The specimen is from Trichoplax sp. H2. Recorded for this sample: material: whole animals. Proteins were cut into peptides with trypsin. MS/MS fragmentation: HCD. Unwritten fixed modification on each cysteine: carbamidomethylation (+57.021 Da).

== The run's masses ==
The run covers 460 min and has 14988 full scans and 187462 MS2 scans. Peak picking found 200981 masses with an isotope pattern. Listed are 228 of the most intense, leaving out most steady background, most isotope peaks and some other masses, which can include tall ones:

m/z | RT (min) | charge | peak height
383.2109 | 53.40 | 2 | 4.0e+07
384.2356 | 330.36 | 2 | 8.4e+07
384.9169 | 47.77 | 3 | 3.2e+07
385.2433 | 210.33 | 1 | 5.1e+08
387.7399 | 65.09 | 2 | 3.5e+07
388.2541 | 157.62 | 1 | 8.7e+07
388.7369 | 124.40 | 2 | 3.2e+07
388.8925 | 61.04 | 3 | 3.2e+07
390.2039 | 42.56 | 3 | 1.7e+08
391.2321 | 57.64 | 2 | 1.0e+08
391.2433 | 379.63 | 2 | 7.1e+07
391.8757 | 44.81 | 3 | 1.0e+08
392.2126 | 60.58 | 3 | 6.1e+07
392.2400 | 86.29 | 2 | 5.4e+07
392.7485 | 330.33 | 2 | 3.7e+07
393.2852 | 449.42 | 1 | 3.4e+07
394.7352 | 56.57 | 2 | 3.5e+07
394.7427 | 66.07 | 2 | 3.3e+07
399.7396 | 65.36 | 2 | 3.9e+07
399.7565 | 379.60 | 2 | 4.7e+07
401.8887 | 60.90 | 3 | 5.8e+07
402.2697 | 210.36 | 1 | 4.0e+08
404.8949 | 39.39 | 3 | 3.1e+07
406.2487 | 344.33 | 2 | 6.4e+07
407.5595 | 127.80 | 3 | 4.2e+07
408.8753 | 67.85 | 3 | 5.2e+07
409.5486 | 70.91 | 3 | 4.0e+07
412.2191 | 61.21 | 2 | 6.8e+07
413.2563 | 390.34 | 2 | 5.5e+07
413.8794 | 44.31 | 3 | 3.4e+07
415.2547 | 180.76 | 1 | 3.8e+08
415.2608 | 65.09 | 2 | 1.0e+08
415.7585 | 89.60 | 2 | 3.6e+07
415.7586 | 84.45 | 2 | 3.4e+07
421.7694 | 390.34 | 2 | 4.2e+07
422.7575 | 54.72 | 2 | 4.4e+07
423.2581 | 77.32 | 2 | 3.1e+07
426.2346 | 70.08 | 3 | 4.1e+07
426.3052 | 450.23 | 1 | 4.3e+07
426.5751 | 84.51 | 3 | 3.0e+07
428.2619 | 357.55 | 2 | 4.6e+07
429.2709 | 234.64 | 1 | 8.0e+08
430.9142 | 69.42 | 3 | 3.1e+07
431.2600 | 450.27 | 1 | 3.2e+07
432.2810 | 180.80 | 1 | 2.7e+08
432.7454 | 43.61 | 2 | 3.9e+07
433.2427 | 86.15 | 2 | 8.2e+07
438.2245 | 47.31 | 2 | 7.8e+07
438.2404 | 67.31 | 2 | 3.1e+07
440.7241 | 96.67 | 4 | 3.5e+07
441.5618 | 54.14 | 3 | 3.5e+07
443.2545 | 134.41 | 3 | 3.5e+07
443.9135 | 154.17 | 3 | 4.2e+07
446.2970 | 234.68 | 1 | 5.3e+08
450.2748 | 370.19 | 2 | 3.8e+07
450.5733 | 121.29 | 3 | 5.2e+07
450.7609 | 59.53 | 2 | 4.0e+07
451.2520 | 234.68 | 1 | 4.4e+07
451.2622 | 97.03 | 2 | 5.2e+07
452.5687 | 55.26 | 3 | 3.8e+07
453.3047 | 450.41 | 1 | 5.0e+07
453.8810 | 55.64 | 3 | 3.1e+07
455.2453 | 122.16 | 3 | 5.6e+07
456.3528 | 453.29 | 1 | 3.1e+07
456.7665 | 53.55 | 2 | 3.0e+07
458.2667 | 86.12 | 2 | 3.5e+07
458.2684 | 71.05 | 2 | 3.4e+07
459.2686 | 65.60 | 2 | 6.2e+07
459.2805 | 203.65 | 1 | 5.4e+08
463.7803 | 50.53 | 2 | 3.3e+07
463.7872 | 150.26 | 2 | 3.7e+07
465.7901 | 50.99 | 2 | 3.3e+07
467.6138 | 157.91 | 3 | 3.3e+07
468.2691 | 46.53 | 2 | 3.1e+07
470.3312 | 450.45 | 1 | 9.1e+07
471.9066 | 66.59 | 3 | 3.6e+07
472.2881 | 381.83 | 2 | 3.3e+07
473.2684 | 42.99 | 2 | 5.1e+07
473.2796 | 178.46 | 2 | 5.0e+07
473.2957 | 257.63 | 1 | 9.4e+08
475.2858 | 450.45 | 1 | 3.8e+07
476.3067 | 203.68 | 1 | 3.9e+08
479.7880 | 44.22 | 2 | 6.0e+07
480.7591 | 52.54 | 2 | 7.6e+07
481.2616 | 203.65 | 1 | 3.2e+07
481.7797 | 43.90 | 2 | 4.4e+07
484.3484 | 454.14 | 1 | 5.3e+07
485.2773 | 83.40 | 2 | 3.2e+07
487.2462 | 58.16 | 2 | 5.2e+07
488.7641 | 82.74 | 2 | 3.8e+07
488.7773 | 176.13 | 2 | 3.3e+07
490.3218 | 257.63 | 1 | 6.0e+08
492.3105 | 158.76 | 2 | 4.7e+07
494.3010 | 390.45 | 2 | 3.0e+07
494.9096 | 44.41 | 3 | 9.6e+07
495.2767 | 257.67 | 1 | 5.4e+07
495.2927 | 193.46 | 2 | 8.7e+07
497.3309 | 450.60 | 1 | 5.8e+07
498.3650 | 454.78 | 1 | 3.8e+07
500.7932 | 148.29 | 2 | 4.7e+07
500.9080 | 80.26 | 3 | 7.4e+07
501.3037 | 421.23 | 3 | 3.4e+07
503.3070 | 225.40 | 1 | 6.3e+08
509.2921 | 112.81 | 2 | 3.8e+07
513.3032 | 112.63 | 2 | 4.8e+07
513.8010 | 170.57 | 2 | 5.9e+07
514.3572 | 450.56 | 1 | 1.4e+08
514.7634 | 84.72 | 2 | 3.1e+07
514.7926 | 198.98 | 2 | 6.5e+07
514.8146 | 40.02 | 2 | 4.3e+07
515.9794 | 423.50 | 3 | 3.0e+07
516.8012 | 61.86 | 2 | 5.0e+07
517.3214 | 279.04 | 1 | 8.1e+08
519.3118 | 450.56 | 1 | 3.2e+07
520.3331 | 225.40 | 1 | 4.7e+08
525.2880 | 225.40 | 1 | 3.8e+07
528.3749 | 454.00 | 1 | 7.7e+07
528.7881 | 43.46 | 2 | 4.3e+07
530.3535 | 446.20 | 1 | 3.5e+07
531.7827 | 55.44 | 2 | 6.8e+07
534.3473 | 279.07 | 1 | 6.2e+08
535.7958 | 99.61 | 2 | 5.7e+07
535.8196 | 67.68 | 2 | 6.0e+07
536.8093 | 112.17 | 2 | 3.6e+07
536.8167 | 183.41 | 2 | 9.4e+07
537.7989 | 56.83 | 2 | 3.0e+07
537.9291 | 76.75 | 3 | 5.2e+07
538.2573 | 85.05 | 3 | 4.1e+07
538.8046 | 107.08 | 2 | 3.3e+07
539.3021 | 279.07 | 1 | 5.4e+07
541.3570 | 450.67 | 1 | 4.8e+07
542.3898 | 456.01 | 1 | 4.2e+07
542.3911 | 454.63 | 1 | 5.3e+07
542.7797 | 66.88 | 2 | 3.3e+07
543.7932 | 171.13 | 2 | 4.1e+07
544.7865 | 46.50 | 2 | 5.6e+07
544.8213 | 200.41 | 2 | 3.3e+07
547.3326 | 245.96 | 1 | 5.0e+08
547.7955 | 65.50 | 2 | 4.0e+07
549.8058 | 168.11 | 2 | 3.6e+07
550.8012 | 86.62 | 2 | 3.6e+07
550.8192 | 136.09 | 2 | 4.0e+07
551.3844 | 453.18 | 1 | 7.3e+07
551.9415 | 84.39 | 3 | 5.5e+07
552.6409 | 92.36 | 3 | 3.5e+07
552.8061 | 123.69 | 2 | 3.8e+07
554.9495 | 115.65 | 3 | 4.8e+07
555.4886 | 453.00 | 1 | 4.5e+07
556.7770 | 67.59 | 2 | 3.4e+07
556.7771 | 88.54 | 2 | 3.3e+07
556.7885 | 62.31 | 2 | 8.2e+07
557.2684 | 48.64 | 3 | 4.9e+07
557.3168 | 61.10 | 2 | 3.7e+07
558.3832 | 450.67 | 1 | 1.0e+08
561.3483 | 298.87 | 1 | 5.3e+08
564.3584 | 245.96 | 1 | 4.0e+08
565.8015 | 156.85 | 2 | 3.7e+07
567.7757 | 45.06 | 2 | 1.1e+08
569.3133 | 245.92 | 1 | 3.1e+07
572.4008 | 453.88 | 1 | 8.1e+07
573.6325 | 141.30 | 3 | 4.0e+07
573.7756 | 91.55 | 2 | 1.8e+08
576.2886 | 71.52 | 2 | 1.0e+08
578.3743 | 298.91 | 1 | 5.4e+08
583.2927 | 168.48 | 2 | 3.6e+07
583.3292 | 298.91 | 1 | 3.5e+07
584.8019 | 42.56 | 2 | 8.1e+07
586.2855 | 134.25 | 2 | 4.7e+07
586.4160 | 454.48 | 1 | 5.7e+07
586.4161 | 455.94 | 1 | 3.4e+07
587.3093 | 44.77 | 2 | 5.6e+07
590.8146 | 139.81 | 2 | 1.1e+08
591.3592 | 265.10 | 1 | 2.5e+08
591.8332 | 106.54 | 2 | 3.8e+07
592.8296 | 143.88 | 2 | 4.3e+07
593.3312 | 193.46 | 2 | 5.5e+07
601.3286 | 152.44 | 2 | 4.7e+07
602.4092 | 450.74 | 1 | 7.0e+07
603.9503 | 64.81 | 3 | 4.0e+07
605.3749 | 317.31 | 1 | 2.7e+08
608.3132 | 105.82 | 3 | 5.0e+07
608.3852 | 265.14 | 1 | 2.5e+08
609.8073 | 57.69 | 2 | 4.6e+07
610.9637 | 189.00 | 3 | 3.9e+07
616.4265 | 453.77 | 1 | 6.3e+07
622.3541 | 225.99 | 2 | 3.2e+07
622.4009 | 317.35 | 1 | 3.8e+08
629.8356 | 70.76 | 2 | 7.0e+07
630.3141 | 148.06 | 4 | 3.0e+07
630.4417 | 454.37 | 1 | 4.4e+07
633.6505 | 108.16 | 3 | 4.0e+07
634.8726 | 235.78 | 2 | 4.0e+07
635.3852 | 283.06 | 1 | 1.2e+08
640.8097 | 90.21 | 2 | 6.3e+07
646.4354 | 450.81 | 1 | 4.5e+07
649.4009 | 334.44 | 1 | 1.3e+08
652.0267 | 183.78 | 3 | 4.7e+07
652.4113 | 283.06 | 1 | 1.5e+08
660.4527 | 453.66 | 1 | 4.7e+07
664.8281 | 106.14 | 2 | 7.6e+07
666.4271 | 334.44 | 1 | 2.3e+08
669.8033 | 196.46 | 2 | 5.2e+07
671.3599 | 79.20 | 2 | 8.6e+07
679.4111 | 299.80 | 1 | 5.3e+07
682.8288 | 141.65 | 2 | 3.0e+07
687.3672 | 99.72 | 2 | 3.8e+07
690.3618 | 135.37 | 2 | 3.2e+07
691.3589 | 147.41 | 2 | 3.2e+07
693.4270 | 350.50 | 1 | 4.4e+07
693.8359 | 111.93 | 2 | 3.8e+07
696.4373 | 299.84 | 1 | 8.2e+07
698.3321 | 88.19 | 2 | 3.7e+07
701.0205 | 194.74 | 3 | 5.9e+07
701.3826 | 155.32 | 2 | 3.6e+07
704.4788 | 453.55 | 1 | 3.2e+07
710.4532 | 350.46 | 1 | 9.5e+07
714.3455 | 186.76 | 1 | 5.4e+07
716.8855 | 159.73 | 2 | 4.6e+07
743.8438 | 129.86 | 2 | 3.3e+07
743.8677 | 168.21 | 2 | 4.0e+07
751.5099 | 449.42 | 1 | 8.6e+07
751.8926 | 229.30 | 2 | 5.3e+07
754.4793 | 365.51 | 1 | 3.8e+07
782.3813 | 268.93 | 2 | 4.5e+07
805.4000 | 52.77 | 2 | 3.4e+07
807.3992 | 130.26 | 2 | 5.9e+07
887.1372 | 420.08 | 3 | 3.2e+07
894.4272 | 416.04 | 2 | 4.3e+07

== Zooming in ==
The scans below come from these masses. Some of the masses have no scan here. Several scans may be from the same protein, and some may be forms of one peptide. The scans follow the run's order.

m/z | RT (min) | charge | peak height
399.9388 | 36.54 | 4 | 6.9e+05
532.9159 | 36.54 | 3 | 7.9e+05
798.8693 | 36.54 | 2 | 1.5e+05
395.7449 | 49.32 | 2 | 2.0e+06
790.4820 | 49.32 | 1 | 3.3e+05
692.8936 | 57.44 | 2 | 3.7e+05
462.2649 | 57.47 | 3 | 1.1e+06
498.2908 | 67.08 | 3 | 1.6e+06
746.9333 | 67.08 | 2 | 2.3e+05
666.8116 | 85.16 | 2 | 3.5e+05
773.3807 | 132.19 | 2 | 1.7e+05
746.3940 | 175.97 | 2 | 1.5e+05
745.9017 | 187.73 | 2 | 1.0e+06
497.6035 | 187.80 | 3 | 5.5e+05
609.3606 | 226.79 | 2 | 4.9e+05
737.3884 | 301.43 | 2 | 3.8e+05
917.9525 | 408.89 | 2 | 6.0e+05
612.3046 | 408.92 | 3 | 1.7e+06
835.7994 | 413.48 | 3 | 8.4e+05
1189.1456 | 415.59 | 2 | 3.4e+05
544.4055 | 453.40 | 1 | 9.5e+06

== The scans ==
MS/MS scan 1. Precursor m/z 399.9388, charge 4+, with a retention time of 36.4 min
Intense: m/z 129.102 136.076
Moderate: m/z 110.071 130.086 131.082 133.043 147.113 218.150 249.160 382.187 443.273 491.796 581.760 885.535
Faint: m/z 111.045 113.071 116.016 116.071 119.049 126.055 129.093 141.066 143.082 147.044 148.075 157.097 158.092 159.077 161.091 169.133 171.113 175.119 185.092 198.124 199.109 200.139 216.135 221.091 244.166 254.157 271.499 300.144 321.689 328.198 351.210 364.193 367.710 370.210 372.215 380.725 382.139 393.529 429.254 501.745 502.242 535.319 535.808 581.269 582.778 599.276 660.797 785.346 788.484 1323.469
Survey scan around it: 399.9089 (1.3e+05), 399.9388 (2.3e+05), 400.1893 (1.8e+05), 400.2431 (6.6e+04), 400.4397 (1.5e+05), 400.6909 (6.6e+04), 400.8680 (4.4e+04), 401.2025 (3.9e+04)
Labelled peaks: y1 +K (147.11), y2 +A (218.15), y5 +HED (599.28), y5++ (300.14), y6++ +K (364.19), y9++ +STS (501.75), y10++ +C (581.76), y12++ +GT (660.80), y1-H2O (129.10), y1-NH3 (130.09), y2-H2O (200.14), y5-H2O (581.27), a2 (249.16), internal GT-CO (131.08), internal GT-H2O (141.07), internal GT (159.08), internal SK-H2O (198.12), internal SK (216.14), internal YG (221.09), Imm-H (110.07), Imm-C(cam) (133.04), Imm-Y (136.08)
ID: LYGTCSTSKHEDAK
ID confidence: 0.99
Protein: Enoyl reductase (ER) domain-containing protein (TRIADDRAFT_13142, B3S5H8, Trichoplax adhaerens)

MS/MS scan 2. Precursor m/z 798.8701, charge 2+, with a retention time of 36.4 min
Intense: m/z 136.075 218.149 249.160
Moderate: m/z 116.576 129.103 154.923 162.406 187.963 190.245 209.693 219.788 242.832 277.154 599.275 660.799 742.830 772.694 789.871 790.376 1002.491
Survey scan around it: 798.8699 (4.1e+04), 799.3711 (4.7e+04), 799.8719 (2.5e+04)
Same neutral mass as scan 1, in a different charge state and at about the same time. Recurring here: that scan's y2, y5 and y12++.
Labelled peaks: y2 +AK (218.15), y5 +HED (599.28), y9 (1002.49), y12++ +GTC (660.80), b2 +LY (277.15), y1-H2O (129.10), a2 (249.16), parent-H2O++ (789.87), Imm-Y (136.08), parent-H2O++ 13C (790.38)
ID: LYGTCSTSKHEDAK
ID confidence: 0.90
Protein: Enoyl reductase (ER) domain-containing protein (TRIADDRAFT_13142, B3S5H8, Trichoplax adhaerens)

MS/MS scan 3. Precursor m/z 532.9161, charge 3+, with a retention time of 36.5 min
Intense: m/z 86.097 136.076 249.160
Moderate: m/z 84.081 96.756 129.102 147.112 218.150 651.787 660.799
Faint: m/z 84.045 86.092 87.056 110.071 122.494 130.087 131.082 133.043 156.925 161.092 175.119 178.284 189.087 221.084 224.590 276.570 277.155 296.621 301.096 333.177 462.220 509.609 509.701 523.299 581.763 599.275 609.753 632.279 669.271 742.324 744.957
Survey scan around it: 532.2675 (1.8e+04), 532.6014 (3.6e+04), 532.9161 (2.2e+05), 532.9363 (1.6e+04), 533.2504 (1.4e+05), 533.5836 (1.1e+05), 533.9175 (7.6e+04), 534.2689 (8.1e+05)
The same neutral mass as scan 1, in a different charge state and at about the same time. The peaks in common include scan 1's y1, y2, y5, y10++ and y12++.
Labelled peaks: y1 +K (147.11), y2 +A (218.15), y3 +D (333.18), y4 +E (462.22), y5 +H (599.28), y10++ (581.76), y11++ +T (632.28), y12++ +G (660.80), y13++ +Y (742.32), b2 +LY (277.16), y1-H2O (129.10), y1-NH3 (130.09), y12-H2O++ (651.79), a2 (249.16), internal ST-CO (161.09), internal ST (189.09), Imm-E-H2O (84.05), Imm-K-NH3 (84.08), Imm-L/I (86.10), Imm-H (110.07), Imm-C(cam) (133.04), Imm-Y (136.08)
ID: LYGTCSTSKHEDAK
ID confidence: 0.99
Protein: Enoyl reductase (ER) domain-containing protein (TRIADDRAFT_13142, B3S5H8, Trichoplax adhaerens)

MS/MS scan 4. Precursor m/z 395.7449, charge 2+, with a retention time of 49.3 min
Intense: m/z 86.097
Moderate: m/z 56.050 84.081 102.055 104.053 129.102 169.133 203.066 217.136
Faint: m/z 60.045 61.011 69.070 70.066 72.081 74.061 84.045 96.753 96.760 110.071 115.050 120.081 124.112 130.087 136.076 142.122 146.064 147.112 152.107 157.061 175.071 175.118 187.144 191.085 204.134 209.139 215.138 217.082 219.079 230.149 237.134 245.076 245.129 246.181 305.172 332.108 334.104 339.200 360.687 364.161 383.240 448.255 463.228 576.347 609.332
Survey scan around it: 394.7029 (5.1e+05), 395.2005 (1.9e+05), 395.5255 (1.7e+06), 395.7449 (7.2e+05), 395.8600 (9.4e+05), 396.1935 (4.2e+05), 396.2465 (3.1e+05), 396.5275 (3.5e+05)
Labelled peaks: y1 +K (147.11), y2 +G (204.13), y4 +PF (448.26), y5 +K (576.35), y6++ +T (339.20), b2 +LT (215.14), y1-H2O (129.10), y1-NH3 (130.09), a2 (187.14), Imm-P (70.07), Imm-T (74.06), Imm-K-NH3 (84.08), Imm-L/I (86.10), Imm-F (120.08)
ID: LTKPFGK
ID confidence: 0.98
Protein: Enoyl reductase (ER) domain-containing protein (TRIADDRAFT_13142, B3S5H8, Trichoplax adhaerens)

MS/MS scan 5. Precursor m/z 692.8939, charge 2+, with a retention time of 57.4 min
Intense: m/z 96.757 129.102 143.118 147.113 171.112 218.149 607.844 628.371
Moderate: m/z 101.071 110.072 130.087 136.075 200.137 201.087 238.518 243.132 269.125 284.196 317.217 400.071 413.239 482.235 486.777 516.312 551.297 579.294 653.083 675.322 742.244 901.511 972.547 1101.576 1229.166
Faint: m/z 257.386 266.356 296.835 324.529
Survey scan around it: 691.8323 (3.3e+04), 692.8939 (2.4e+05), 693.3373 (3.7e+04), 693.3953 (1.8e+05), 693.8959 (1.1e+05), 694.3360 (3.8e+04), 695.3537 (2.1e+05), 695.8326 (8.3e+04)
Labelled peaks: y1 +K (147.11), y2 +A (218.15), y3 +V (317.22), y5 +AQ (516.31), y8 +EKQ (901.51), y9 +A (972.55), y9++ (486.78), y10++ +E (551.30), y11++ +I (607.84), b2 +AV (171.11), b3 +I (284.20), b4 +E (413.24), y1-H2O (129.10), y1-NH3 (130.09), y2-H2O (200.14), a2 (143.12), internal EA (201.09), internal IE (243.13), Imm-Q (101.07)
ID: AVIEAEKQAQVAK
ID confidence: 0.99
Protein: Band 7 domain-containing protein (TRIADDRAFT_38143, B3S634, Trichoplax adhaerens)

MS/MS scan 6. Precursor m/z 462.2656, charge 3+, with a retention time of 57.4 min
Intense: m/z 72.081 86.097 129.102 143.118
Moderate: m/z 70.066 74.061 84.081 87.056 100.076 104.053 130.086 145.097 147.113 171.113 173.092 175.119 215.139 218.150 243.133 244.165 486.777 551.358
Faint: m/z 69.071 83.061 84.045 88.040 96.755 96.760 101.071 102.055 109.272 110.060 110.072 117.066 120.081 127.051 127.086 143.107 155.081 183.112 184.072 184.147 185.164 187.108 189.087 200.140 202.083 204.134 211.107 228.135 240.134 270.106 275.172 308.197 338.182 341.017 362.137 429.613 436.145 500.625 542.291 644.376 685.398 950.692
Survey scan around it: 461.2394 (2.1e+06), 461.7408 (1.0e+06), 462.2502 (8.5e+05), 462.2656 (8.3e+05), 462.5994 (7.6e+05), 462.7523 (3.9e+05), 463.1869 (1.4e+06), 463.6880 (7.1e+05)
Same neutral mass as scan 5, in a different charge state and at about the same time. The peaks in common include scan 5's b2, y1, y2 and y9++.
Labelled peaks: y1 +K (147.11), y1++ (74.06), y2 +A (218.15), y6 (644.38), y9++ +AEK (486.78), b2 +AV (171.11), y1-H2O (129.10), y1-NH3 (130.09), y2-H2O (200.14), y10-H2O++ (542.29), a2 (143.12), internal IE-CO (215.14), internal QV (228.14), internal IE (243.13), Imm-V (72.08), Imm-E-H2O (84.05), Imm-K-NH3 (84.08), Imm-L/I (86.10), Imm-Q (101.07), Imm-E (102.06)
ID: AVIEAEKQAQVAK
ID confidence: 0.90
Protein: Band 7 domain-containing protein (TRIADDRAFT_38143, B3S634, Trichoplax adhaerens)

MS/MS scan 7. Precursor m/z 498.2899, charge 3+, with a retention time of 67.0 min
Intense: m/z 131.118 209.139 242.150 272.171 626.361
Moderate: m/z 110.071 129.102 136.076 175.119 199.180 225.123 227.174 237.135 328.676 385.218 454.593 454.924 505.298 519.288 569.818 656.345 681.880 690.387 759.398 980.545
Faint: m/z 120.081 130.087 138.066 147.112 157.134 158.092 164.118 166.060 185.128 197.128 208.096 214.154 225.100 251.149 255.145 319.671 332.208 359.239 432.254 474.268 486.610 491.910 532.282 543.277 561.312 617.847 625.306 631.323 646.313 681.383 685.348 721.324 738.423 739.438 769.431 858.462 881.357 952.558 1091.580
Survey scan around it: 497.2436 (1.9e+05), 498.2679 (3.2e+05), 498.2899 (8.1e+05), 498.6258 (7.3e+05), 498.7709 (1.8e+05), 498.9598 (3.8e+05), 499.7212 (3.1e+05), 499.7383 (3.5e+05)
Labelled peaks: y1 +R (175.12), y2 +P (272.17), y6 (739.44), y8++ +NR (505.30), y9++ +E (569.82), y10++ +I (626.36), y11++ +Q (690.39), b2 +LQ (242.15), y1-NH3 (158.09), y2-NH3 (255.15), y10-NH3++ (617.85), y11-H2O++ (681.38), y11-NH3++ (681.88), b2-NH3 (225.12), b8-NH3++ (474.27), a2 (214.15)
ID: LQIENRPLKEPR
ID confidence: 0.99
Protein: Enoyl reductase (ER) domain-containing protein (TRIADDRAFT_13142, B3S5H8, Trichoplax adhaerens)

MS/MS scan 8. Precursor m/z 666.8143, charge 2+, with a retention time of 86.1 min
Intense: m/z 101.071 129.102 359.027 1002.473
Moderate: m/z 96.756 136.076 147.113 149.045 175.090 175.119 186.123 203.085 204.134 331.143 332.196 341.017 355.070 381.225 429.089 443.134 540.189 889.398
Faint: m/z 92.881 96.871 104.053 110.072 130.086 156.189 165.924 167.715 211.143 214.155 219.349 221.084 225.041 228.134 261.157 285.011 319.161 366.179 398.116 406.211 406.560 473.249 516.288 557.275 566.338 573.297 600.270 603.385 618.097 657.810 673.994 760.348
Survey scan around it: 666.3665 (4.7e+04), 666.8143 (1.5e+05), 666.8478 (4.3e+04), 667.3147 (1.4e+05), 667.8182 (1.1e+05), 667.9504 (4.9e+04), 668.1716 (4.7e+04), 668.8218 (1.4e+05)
Labelled peaks: y1 +R (175.12), y5 (516.29), y7 +DE (760.35), y8 +E (889.40), y9 +I (1002.47), b2 +MA (203.09), b3 +Q (331.14), a2 (175.09), parent-H2O++ (657.81), Imm-Q (101.07), Imm-M (104.05)
ID: MAQIEDEGNVAR
ID confidence: 0.99
Protein: Band 7 domain-containing protein (TRIADDRAFT_38143, B3S634, Trichoplax adhaerens)

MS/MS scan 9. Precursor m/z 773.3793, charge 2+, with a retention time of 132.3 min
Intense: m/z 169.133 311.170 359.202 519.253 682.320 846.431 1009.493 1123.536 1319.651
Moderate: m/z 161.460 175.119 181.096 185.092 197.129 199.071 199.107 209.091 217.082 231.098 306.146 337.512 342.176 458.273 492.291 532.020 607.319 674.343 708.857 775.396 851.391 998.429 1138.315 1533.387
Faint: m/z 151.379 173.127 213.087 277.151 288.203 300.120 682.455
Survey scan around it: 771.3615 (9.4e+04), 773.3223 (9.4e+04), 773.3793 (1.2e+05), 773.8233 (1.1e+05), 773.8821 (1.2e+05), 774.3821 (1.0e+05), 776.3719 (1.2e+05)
Labelled peaks: y1 +R (175.12), y3 +PS (359.20), y4 +V (458.27), y6 +SE (674.34), y7 +T (775.40), y8 +A (846.43), y9 +Y (1009.49), y10 +N (1123.54), y12 +PV (1319.65), y13++ +P (708.86), y3-NH3 (342.18), b2-H2O (209.09), b3-H2O (306.15), b5-H2O (519.25), b6-H2O (682.32), a2 (199.11), internal PV-CO (169.13), internal PS (185.09), internal PV (197.13), internal SE-H2O (199.07), internal SE (217.08), internal PVN (311.17)
ID: EPPVNYATSEVPSR
ID confidence: 0.99
Protein: Sas10 C-terminal domain-containing protein (TRIADDRAFT_57680, B3S045, Trichoplax adhaerens)
Apparently also in the isolation window: ETSETM[Oxidation]DEDGFLR, 2+, precursor 773.32. Ions: b2 (231.10), y2 (288.20), y4 (492.29), y5 (607.32), y7 (851.39), y8 (998.43)

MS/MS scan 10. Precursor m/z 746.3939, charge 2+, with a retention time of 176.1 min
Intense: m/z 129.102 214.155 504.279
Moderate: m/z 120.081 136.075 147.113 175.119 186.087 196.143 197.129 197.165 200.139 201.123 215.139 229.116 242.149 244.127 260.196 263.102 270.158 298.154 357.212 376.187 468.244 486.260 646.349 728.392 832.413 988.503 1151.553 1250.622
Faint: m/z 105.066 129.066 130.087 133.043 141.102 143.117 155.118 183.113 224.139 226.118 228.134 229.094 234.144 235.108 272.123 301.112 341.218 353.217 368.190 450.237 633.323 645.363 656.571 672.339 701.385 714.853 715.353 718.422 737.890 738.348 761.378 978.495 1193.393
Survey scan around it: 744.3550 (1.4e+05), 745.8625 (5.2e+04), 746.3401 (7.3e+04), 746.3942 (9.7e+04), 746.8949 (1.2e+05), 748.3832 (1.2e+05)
Labelled peaks: y1 +R (175.12), y6 (646.35), y7 +N[Deamidated] (761.38), y8 +A (832.41), y10 +GV (988.50), y11 +Y (1151.55), y12 +V (1250.62), b2 +QI (242.15), b3 +V (341.22), b4 +Y (504.28), b2-H2O (224.14), a2 (214.16), internal GVA (228.13), Imm-Y (136.08)
ID: QIVYGVAN[Deamidated]AITGER
ID confidence: 0.98
Protein: Enoyl reductase (ER) domain-containing protein (TRIADDRAFT_13142, B3S5H8, Trichoplax adhaerens)

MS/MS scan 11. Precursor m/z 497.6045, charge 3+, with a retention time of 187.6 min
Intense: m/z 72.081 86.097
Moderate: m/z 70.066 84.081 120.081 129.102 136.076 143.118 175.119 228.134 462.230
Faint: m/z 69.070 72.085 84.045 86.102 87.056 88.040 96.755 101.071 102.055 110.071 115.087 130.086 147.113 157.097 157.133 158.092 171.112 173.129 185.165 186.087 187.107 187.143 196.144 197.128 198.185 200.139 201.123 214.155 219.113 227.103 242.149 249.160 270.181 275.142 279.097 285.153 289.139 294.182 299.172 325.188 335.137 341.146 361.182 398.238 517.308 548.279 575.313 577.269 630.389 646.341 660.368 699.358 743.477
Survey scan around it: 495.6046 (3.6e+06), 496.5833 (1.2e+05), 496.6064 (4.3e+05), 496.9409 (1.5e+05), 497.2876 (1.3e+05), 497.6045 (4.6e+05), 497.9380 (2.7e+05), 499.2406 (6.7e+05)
Labelled peaks: y1 +R (175.12), y3 +GE (361.18), y4 +T (462.23), y5 +I (575.31), b2 +QI (242.15), b6 (660.37), y1-NH3 (158.09), a1 (101.07), a2 (214.16), internal GV-CO (129.10), internal VA-CO (143.12), internal GV (157.10), internal VA (171.11), internal AN (186.09), internal GVA (228.13), internal VAN (285.15), internal NAI (299.17), Imm-V (72.08), Imm-E-H2O (84.05), Imm-L/I (86.10), Imm-N (87.06), Imm-E (102.06), Imm-Y (136.08)
ID: QIVYGVANAITGER
ID confidence: 0.98
Protein: Enoyl reductase (ER) domain-containing protein (TRIADDRAFT_13142, B3S5H8, Trichoplax adhaerens)

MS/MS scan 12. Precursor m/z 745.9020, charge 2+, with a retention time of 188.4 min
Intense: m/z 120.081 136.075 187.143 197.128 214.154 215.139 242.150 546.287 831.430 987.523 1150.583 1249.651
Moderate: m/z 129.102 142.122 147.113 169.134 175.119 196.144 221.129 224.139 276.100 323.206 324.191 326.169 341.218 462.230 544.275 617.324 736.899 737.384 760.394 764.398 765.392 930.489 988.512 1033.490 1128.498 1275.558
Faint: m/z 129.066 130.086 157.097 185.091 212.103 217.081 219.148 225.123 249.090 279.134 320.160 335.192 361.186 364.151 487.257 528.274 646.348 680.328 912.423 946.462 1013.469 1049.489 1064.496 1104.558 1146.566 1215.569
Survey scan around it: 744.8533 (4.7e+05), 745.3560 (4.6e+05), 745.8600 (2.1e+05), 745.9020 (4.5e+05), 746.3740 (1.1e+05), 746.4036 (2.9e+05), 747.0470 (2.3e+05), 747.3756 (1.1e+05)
The same neutral mass as scan 11, at another charge. Recurring here: that scan's b2, y1, y3 and y4.
Labelled peaks: y1 +R (175.12), y3 +GE (361.19), y4 +T (462.23), y6 +AI (646.35), y7 +N (760.39), y8 +A (831.43), y10 +GV (987.52), y11 +Y (1150.58), y12 +V (1249.65), b2 +QI (242.15), b3 +V (341.22), b2-H2O (224.14), b2-NH3 (225.12), b3-H2O (323.21), b3-NH3 (324.19), b4-NH3 (487.26), b5-NH3 (544.28), a2 (214.15), parent-H2O++ (736.90), parent-NH3++ (737.38), internal GV-CO (129.10), internal GV (157.10), internal IT-CO (187.14), internal IT-H2O (197.13), internal IT (215.14), internal VYG (320.16), Imm-Y (136.08)
ID: QIVYGVANAITGER
ID confidence: 0.99
Protein: Enoyl reductase (ER) domain-containing protein (TRIADDRAFT_13142, B3S5H8, Trichoplax adhaerens)

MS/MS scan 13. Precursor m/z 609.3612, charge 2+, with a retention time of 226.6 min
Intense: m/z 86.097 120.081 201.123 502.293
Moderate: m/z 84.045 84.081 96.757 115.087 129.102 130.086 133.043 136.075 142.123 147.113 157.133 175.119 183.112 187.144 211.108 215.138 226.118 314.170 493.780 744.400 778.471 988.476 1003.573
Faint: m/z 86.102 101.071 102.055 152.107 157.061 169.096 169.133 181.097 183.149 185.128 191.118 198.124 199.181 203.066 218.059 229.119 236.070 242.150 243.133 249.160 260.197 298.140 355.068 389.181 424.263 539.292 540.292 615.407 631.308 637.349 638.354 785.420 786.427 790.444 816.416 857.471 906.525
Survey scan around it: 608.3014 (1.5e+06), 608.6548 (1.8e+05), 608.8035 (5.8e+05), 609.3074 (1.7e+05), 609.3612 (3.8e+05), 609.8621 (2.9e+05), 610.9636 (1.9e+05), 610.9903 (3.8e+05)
Labelled peaks: y1 +K (147.11), y2 +I (260.20), y5 +LEL (615.41), y6 +Y (778.47), y7 +Q (906.53), y8 +P (1003.57), y8++ (502.29), b2 +LT (215.14), y1-H2O (129.10), y1-NH3 (130.09), y8-NH3++ (493.78), a2 (187.14), internal PQ-CO (198.12), internal PQ (226.12), internal LE (243.13), internal PQY (389.18), internal PQYLE (631.31), Imm-E-H2O (84.05), Imm-K-NH3 (84.08), Imm-L/I (86.10), Imm-Q (101.07), Imm-E (102.06), Imm-Y (136.08)
ID: LTPQYLELIK
ID confidence: 0.99
Protein: Band 7 domain-containing protein (TRIADDRAFT_38143, B3S634, Trichoplax adhaerens)

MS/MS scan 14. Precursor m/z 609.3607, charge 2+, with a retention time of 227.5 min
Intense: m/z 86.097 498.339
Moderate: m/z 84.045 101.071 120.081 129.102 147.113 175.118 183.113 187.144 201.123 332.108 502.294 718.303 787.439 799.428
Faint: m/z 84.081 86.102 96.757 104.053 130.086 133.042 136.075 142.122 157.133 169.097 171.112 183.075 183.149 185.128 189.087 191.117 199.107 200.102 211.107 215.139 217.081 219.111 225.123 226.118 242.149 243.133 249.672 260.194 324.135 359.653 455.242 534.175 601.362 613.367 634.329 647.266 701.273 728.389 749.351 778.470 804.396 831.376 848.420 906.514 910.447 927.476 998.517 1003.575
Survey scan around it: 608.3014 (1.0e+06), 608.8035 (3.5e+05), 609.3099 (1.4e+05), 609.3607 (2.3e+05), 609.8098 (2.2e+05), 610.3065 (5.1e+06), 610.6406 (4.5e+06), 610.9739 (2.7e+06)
Same precursor as scan 13. Recurring here: that scan's b2, y1, y2, y6, y7, y8 and y8++.
Labelled peaks: y1 +K (147.11), y2 +I (260.19), y6 (778.47), y7 +Q (906.51), y8 +P (1003.58), y8++ (502.29), b2 +LT (215.14), y1-H2O (129.10), y1-NH3 (130.09), a2 (187.14), Imm-E-H2O (84.05), Imm-K-NH3 (84.08), Imm-L/I (86.10), Imm-Q (101.07), Imm-Y (136.08)
ID: LTPQYLELIK
ID confidence: 0.99
Protein: Band 7 domain-containing protein (TRIADDRAFT_38143, B3S634, Trichoplax adhaerens)
Apparently also in the isolation window: VCCNLALAQADDPILR, 3+, precursor 610.31. Ions: y1 (175.12), y4 (498.34), b4 (534.18), y5 (613.37), b5 (647.27), b6 (718.30), y6 (728.39), y7 (799.43)

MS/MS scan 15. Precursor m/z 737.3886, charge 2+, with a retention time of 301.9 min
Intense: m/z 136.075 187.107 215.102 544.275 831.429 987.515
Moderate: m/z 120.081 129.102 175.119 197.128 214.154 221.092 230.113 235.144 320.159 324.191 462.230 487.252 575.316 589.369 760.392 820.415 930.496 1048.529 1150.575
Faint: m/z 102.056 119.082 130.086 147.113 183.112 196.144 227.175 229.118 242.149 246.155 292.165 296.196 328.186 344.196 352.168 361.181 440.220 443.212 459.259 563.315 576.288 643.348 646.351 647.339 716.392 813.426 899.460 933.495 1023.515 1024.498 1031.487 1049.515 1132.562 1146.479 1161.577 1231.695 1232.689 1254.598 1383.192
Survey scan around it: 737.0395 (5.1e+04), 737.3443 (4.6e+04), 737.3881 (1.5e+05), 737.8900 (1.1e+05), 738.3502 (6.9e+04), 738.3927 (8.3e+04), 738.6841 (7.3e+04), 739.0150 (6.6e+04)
Relative to scan 12, the neutral mass is about 17.03 Da lighter. The peaks in common include that scan's y1, y3, y4, y6, y7, y8, y10 and y11. Shifted by that mass: scan 12's b3 to 324.19.
Labelled peaks: y1 +R (175.12), y3 +GE (361.18), y4 +T (462.23), y5 +I (575.32), y6 +A (646.35), y7 +N (760.39), y8 +A (831.43), y9 +V (930.50), y10 +G (987.52), y11 +Y (1150.58), b3 +[Gln->pyro-Glu]-QIV (324.19), b4 +Y (487.25), b5 +G (544.28), b6 +V (643.35), b9 +ANA (899.46), y8-H2O (813.43), y11-H2O (1132.56), a2 (197.13), a3 (296.20), a4 (459.26), internal YG (221.09), internal VYG (320.16), Imm-E (102.06), Imm-Y (136.08)
ID: [Gln->pyro-Glu]-QIVYGVANAITGER
ID confidence: 0.99
Protein: Enoyl reductase (ER) domain-containing protein (TRIADDRAFT_13142, B3S5H8, Trichoplax adhaerens)

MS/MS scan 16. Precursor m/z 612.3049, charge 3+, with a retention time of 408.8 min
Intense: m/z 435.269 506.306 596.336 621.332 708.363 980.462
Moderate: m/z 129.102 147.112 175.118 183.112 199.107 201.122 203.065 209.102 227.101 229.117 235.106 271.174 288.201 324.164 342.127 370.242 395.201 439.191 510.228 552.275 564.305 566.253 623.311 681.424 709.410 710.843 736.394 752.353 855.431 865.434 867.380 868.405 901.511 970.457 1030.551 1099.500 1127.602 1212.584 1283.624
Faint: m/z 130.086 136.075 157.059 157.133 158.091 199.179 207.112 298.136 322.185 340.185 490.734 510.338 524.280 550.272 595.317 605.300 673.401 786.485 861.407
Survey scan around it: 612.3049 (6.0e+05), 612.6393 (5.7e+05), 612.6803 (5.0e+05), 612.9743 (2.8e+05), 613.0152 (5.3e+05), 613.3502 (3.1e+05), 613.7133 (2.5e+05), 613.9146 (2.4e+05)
Labelled peaks: y1 +R (175.12), y2 +L (288.20), y3 +F (435.27), y4 +A (506.31), y5 +D (621.33), y6 +S (708.36), y7 +F (855.43), y8 +D (970.46), y9 +E (1099.50), y10 +L (1212.58), y11 +A (1283.62), y12++ +H (710.84), y15++ +DSV (861.41), b2 +ID (229.12), b5 +SVH (552.28), b6 +A (623.31), b7 +L (736.39), b8 +E (865.43), b9 +D (980.46), b9++ (490.73), y1-NH3 (158.09), y2-NH3 (271.17), b3-H2O (298.14), b6-H2O (605.30), a2 (201.12), a5 (524.28), a6 (595.32), internal DS (203.07), internal FS-CO (207.11), internal HA (209.10), internal FS (235.11), internal HAL (322.19), internal SVH (324.16), internal SVHA (395.20), internal DSVH (439.19)
ID: IDSVHALEDFSDAFLR
ID confidence: 0.99
Protein: Enoyl reductase (ER) domain-containing protein (TRIADDRAFT_13142, B3S5H8, Trichoplax adhaerens)
Apparently also in the isolation window: KGLAPEIPEDLYHLIK, 3+, precursor 612.68. Ions: y1 (147.11), b4 (370.24), y4 (510.34), b6 (596.34), y5 (673.40), y6 (786.49), y7 (901.51), y8 (1030.55), y9 (1127.60)

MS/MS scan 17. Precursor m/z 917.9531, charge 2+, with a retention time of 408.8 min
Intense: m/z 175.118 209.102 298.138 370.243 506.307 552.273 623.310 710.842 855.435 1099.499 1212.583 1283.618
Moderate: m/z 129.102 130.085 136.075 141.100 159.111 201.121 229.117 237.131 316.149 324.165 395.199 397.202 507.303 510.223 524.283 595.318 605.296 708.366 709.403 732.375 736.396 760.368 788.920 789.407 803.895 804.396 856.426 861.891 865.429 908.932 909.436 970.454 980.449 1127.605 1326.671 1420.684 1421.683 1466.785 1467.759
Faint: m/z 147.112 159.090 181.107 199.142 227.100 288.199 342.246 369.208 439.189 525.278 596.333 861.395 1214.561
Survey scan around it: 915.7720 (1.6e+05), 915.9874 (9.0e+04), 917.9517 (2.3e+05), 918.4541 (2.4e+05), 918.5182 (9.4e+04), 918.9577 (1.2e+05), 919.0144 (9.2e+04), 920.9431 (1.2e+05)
Same neutral mass as scan 16, in a different charge state and at about the same time. Shared peaks include that scan's y6, y7, y8, y9, y10, y11, y12++ and y15++.
Labelled peaks: y1 +R (175.12), y2 +L (288.20), y4 +AF (506.31), y6 +SD (708.37), y7 +F (855.44), y8 +D (970.45), y9 +E (1099.50), y10 +L (1212.58), y11 +A (1283.62), y12 +H (1420.68), y12++ (710.84), y13++ +V (760.37), y14++ +S (803.90), y15++ +D (861.40), b2 +ID (229.12), b3 +S (316.15), b5 +VH (552.27), b6 +A (623.31), b7 +L (736.40), b8 +E (865.43), b9 +D (980.45), b11 +FS (1214.56), b3-H2O (298.14), b4-H2O (397.20), b6-H2O (605.30), a2 (201.12), a5 (524.28), a6 (595.32), parent-H2O++ (908.93), parent-NH3++ (909.44), internal HA-CO (181.11), internal HA (209.10), internal VH (237.13), internal SVH (324.17), internal SVHA (395.20), internal DSVH (439.19), y14++ 13C (804.40), y15++ 13C (861.89), y12 13C (1421.68)
ID: IDSVHALEDFSDAFLR
ID confidence: 0.99
Protein: Enoyl reductase (ER) domain-containing protein (TRIADDRAFT_13142, B3S5H8, Trichoplax adhaerens)
Apparently also in the isolation window: KGLAPEIPEDLYHLIK, 2+, precursor 918.52. Ions: y1 (147.11), b4 (370.24), b6 (596.33), y9 (1127.61), y12 (1466.79)

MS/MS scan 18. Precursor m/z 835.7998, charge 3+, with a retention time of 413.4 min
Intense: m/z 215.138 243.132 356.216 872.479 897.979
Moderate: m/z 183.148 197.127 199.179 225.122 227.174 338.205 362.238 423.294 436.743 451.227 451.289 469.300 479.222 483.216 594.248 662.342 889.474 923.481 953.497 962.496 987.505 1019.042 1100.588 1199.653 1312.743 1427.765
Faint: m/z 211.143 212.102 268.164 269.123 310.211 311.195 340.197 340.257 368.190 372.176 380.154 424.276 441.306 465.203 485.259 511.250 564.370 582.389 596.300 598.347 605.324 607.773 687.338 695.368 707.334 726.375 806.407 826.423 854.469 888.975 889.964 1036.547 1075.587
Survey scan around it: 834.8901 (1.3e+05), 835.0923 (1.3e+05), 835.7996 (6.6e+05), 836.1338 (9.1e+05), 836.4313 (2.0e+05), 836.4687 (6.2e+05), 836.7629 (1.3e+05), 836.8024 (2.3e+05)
Labelled peaks: y3 +SKK (362.24), y6 +GAD (605.32), y7 +G (662.34), y9 +PL (872.48), y9++ (436.74), y10 +D (987.51), y11 +L (1100.59), y12 +V (1199.65), y13 +L (1312.74), y14 +D (1427.77), y18++ (897.98), y19++ +E (962.50), y20++ +L (1019.04), y21++ +L (1075.59), b2 +EL (243.13), b3 +L (356.22), b4 +L (469.30), b5 +L (582.39), y9-H2O (854.47), y18-H2O++ (888.98), y18-NH3++ (889.47), y19-H2O++ (953.50), b2-H2O (225.12), b3-H2O (338.21), b4-H2O (451.29), b5-H2O (564.37), a2 (215.14), a4 (441.31), internal PL-CO (183.15), internal LL-CO (199.18), internal PL (211.14), internal PN (212.10), internal LL (227.17), internal PLG (268.16), internal PNG (269.12), internal LLL (340.26), internal PNGV (368.19), internal PNGVD (483.22), internal PLGGAD (511.25), internal PNGVDL (596.30)
ID: ELLLLEPNGVDLVLDPLGGADSKK
ID confidence: 0.99
Protein: Enoyl reductase (ER) domain-containing protein (TRIADDRAFT_13142, B3S5H8, Trichoplax adhaerens)

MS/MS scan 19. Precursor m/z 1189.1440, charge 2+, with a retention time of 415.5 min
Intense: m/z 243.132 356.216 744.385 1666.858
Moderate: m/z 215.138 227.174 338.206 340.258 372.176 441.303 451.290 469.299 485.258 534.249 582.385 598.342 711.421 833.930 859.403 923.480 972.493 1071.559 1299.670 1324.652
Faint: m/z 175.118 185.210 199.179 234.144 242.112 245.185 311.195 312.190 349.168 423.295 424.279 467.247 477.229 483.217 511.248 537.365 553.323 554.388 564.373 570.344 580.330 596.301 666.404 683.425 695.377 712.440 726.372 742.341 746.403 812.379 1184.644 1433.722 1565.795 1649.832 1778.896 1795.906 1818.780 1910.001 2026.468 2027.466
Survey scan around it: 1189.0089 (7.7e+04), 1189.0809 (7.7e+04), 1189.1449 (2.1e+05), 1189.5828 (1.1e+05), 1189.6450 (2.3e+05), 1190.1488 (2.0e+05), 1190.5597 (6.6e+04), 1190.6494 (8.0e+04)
Against scan 18, this peptide measures about 128.10 Da lighter. Shared peaks include that scan's b2, b3, b4 and b5. Shifted by that mass: scan 18's y6 to 477.23 (y5 here), y7 to 534.25 (y6 here), y9 to 744.39 (y8 here), y10 to 859.40 (y9 here), y11 to 972.49 (y10 here).
Labelled peaks: y2 +SK (234.14), y3 +D (349.17), y5 +GA (477.23), y6 +G (534.25), y8 +PL (744.39), y9 +D (859.40), y10 +L (972.49), y11 +V (1071.56), y12 +L (1184.64), y13 +D (1299.67), y17 (1666.86), y17++ (833.93), y18 +E (1795.91), b2 +EL (243.13), b3 +L (356.22), b4 +L (469.30), b5 +L (582.39), b6 +E (711.42), y8-H2O (726.37), y17-NH3 (1649.83), b3-H2O (338.21), b4-H2O (451.29), b5-H2O (564.37), a2 (215.14), a4 (441.30), a5 (554.39), a6 (683.43), internal LL-CO (199.18), internal LL (227.17), internal LLL (340.26), internal PNGVD (483.22), internal PLGGAD (511.25), internal PNGVDL (596.30)
ID: ELLLLEPNGVDLVLDPLGGADSK
ID confidence: 0.99
Protein: Enoyl reductase (ER) domain-containing protein (TRIADDRAFT_13142, B3S5H8, Trichoplax adhaerens)

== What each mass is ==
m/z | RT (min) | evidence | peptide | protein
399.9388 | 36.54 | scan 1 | LYGTCSTSKHEDAK | Enoyl reductase (ER) domain-containing protein (B3S5H8)
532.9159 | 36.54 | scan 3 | LYGTCSTSKHEDAK | Enoyl reductase (ER) domain-containing protein (B3S5H8)
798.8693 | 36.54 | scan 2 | LYGTCSTSKHEDAK | Enoyl reductase (ER) domain-containing protein (B3S5H8)
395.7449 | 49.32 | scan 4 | LTKPFGK | Enoyl reductase (ER) domain-containing protein (B3S5H8)
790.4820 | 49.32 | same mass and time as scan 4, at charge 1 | LTKPFGK | Enoyl reductase (ER) domain-containing protein (B3S5H8)
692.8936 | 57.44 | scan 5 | AVIEAEKQAQVAK | Band 7 domain-containing protein (B3S634)
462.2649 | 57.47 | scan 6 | AVIEAEKQAQVAK | Band 7 domain-containing protein (B3S634)
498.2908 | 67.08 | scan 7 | LQIENRPLKEPR | Enoyl reductase (ER) domain-containing protein (B3S5H8)
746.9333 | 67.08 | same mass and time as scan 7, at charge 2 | LQIENRPLKEPR | Enoyl reductase (ER) domain-containing protein (B3S5H8)
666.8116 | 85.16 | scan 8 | MAQIEDEGNVAR | Band 7 domain-containing protein (B3S634)
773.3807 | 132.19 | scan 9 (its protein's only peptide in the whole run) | EPPVNYATSEVPSR | Sas10 C-terminal domain-containing protein (B3S045) (rests on one peptide)
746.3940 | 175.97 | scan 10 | QIVYGVAN[Deamidated]AITGER | Enoyl reductase (ER) domain-containing protein (B3S5H8)
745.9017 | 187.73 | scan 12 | QIVYGVANAITGER | Enoyl reductase (ER) domain-containing protein (B3S5H8)
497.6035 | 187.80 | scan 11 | QIVYGVANAITGER | Enoyl reductase (ER) domain-containing protein (B3S5H8)
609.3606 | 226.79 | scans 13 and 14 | LTPQYLELIK | Band 7 domain-containing protein (B3S634)
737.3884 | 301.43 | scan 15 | [Gln->pyro-Glu]-QIVYGVANAITGER | Enoyl reductase (ER) domain-containing protein (B3S5H8)
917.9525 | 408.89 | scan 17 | IDSVHALEDFSDAFLR | Enoyl reductase (ER) domain-containing protein (B3S5H8)
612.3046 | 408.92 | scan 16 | IDSVHALEDFSDAFLR | Enoyl reductase (ER) domain-containing protein (B3S5H8)
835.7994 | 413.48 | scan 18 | ELLLLEPNGVDLVLDPLGGADSKK | Enoyl reductase (ER) domain-containing protein (B3S5H8)
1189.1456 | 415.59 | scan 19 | ELLLLEPNGVDLVLDPLGGADSK | Enoyl reductase (ER) domain-containing protein (B3S5H8)
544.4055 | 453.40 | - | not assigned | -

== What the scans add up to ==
- Scans 1, 2, 3, 4, 7, 10, 11, 12, 15, 16, 17, 18 and 19: 7 peptides of Enoyl reductase (ER) domain-containing protein (TRIADDRAFT_13142, B3S5H8, Trichoplax adhaerens). These scans cover residues 14-25, 168-181, 199-222, 226-246 and 313-328 of its 339 residues.
- Scans 5, 6, 8, 13 and 14: 3 peptides of Band 7 domain-containing protein (TRIADDRAFT_38143, B3S634, Trichoplax adhaerens). These scans cover residues 213-225, 241-252 and 275-284 of its 323 residues.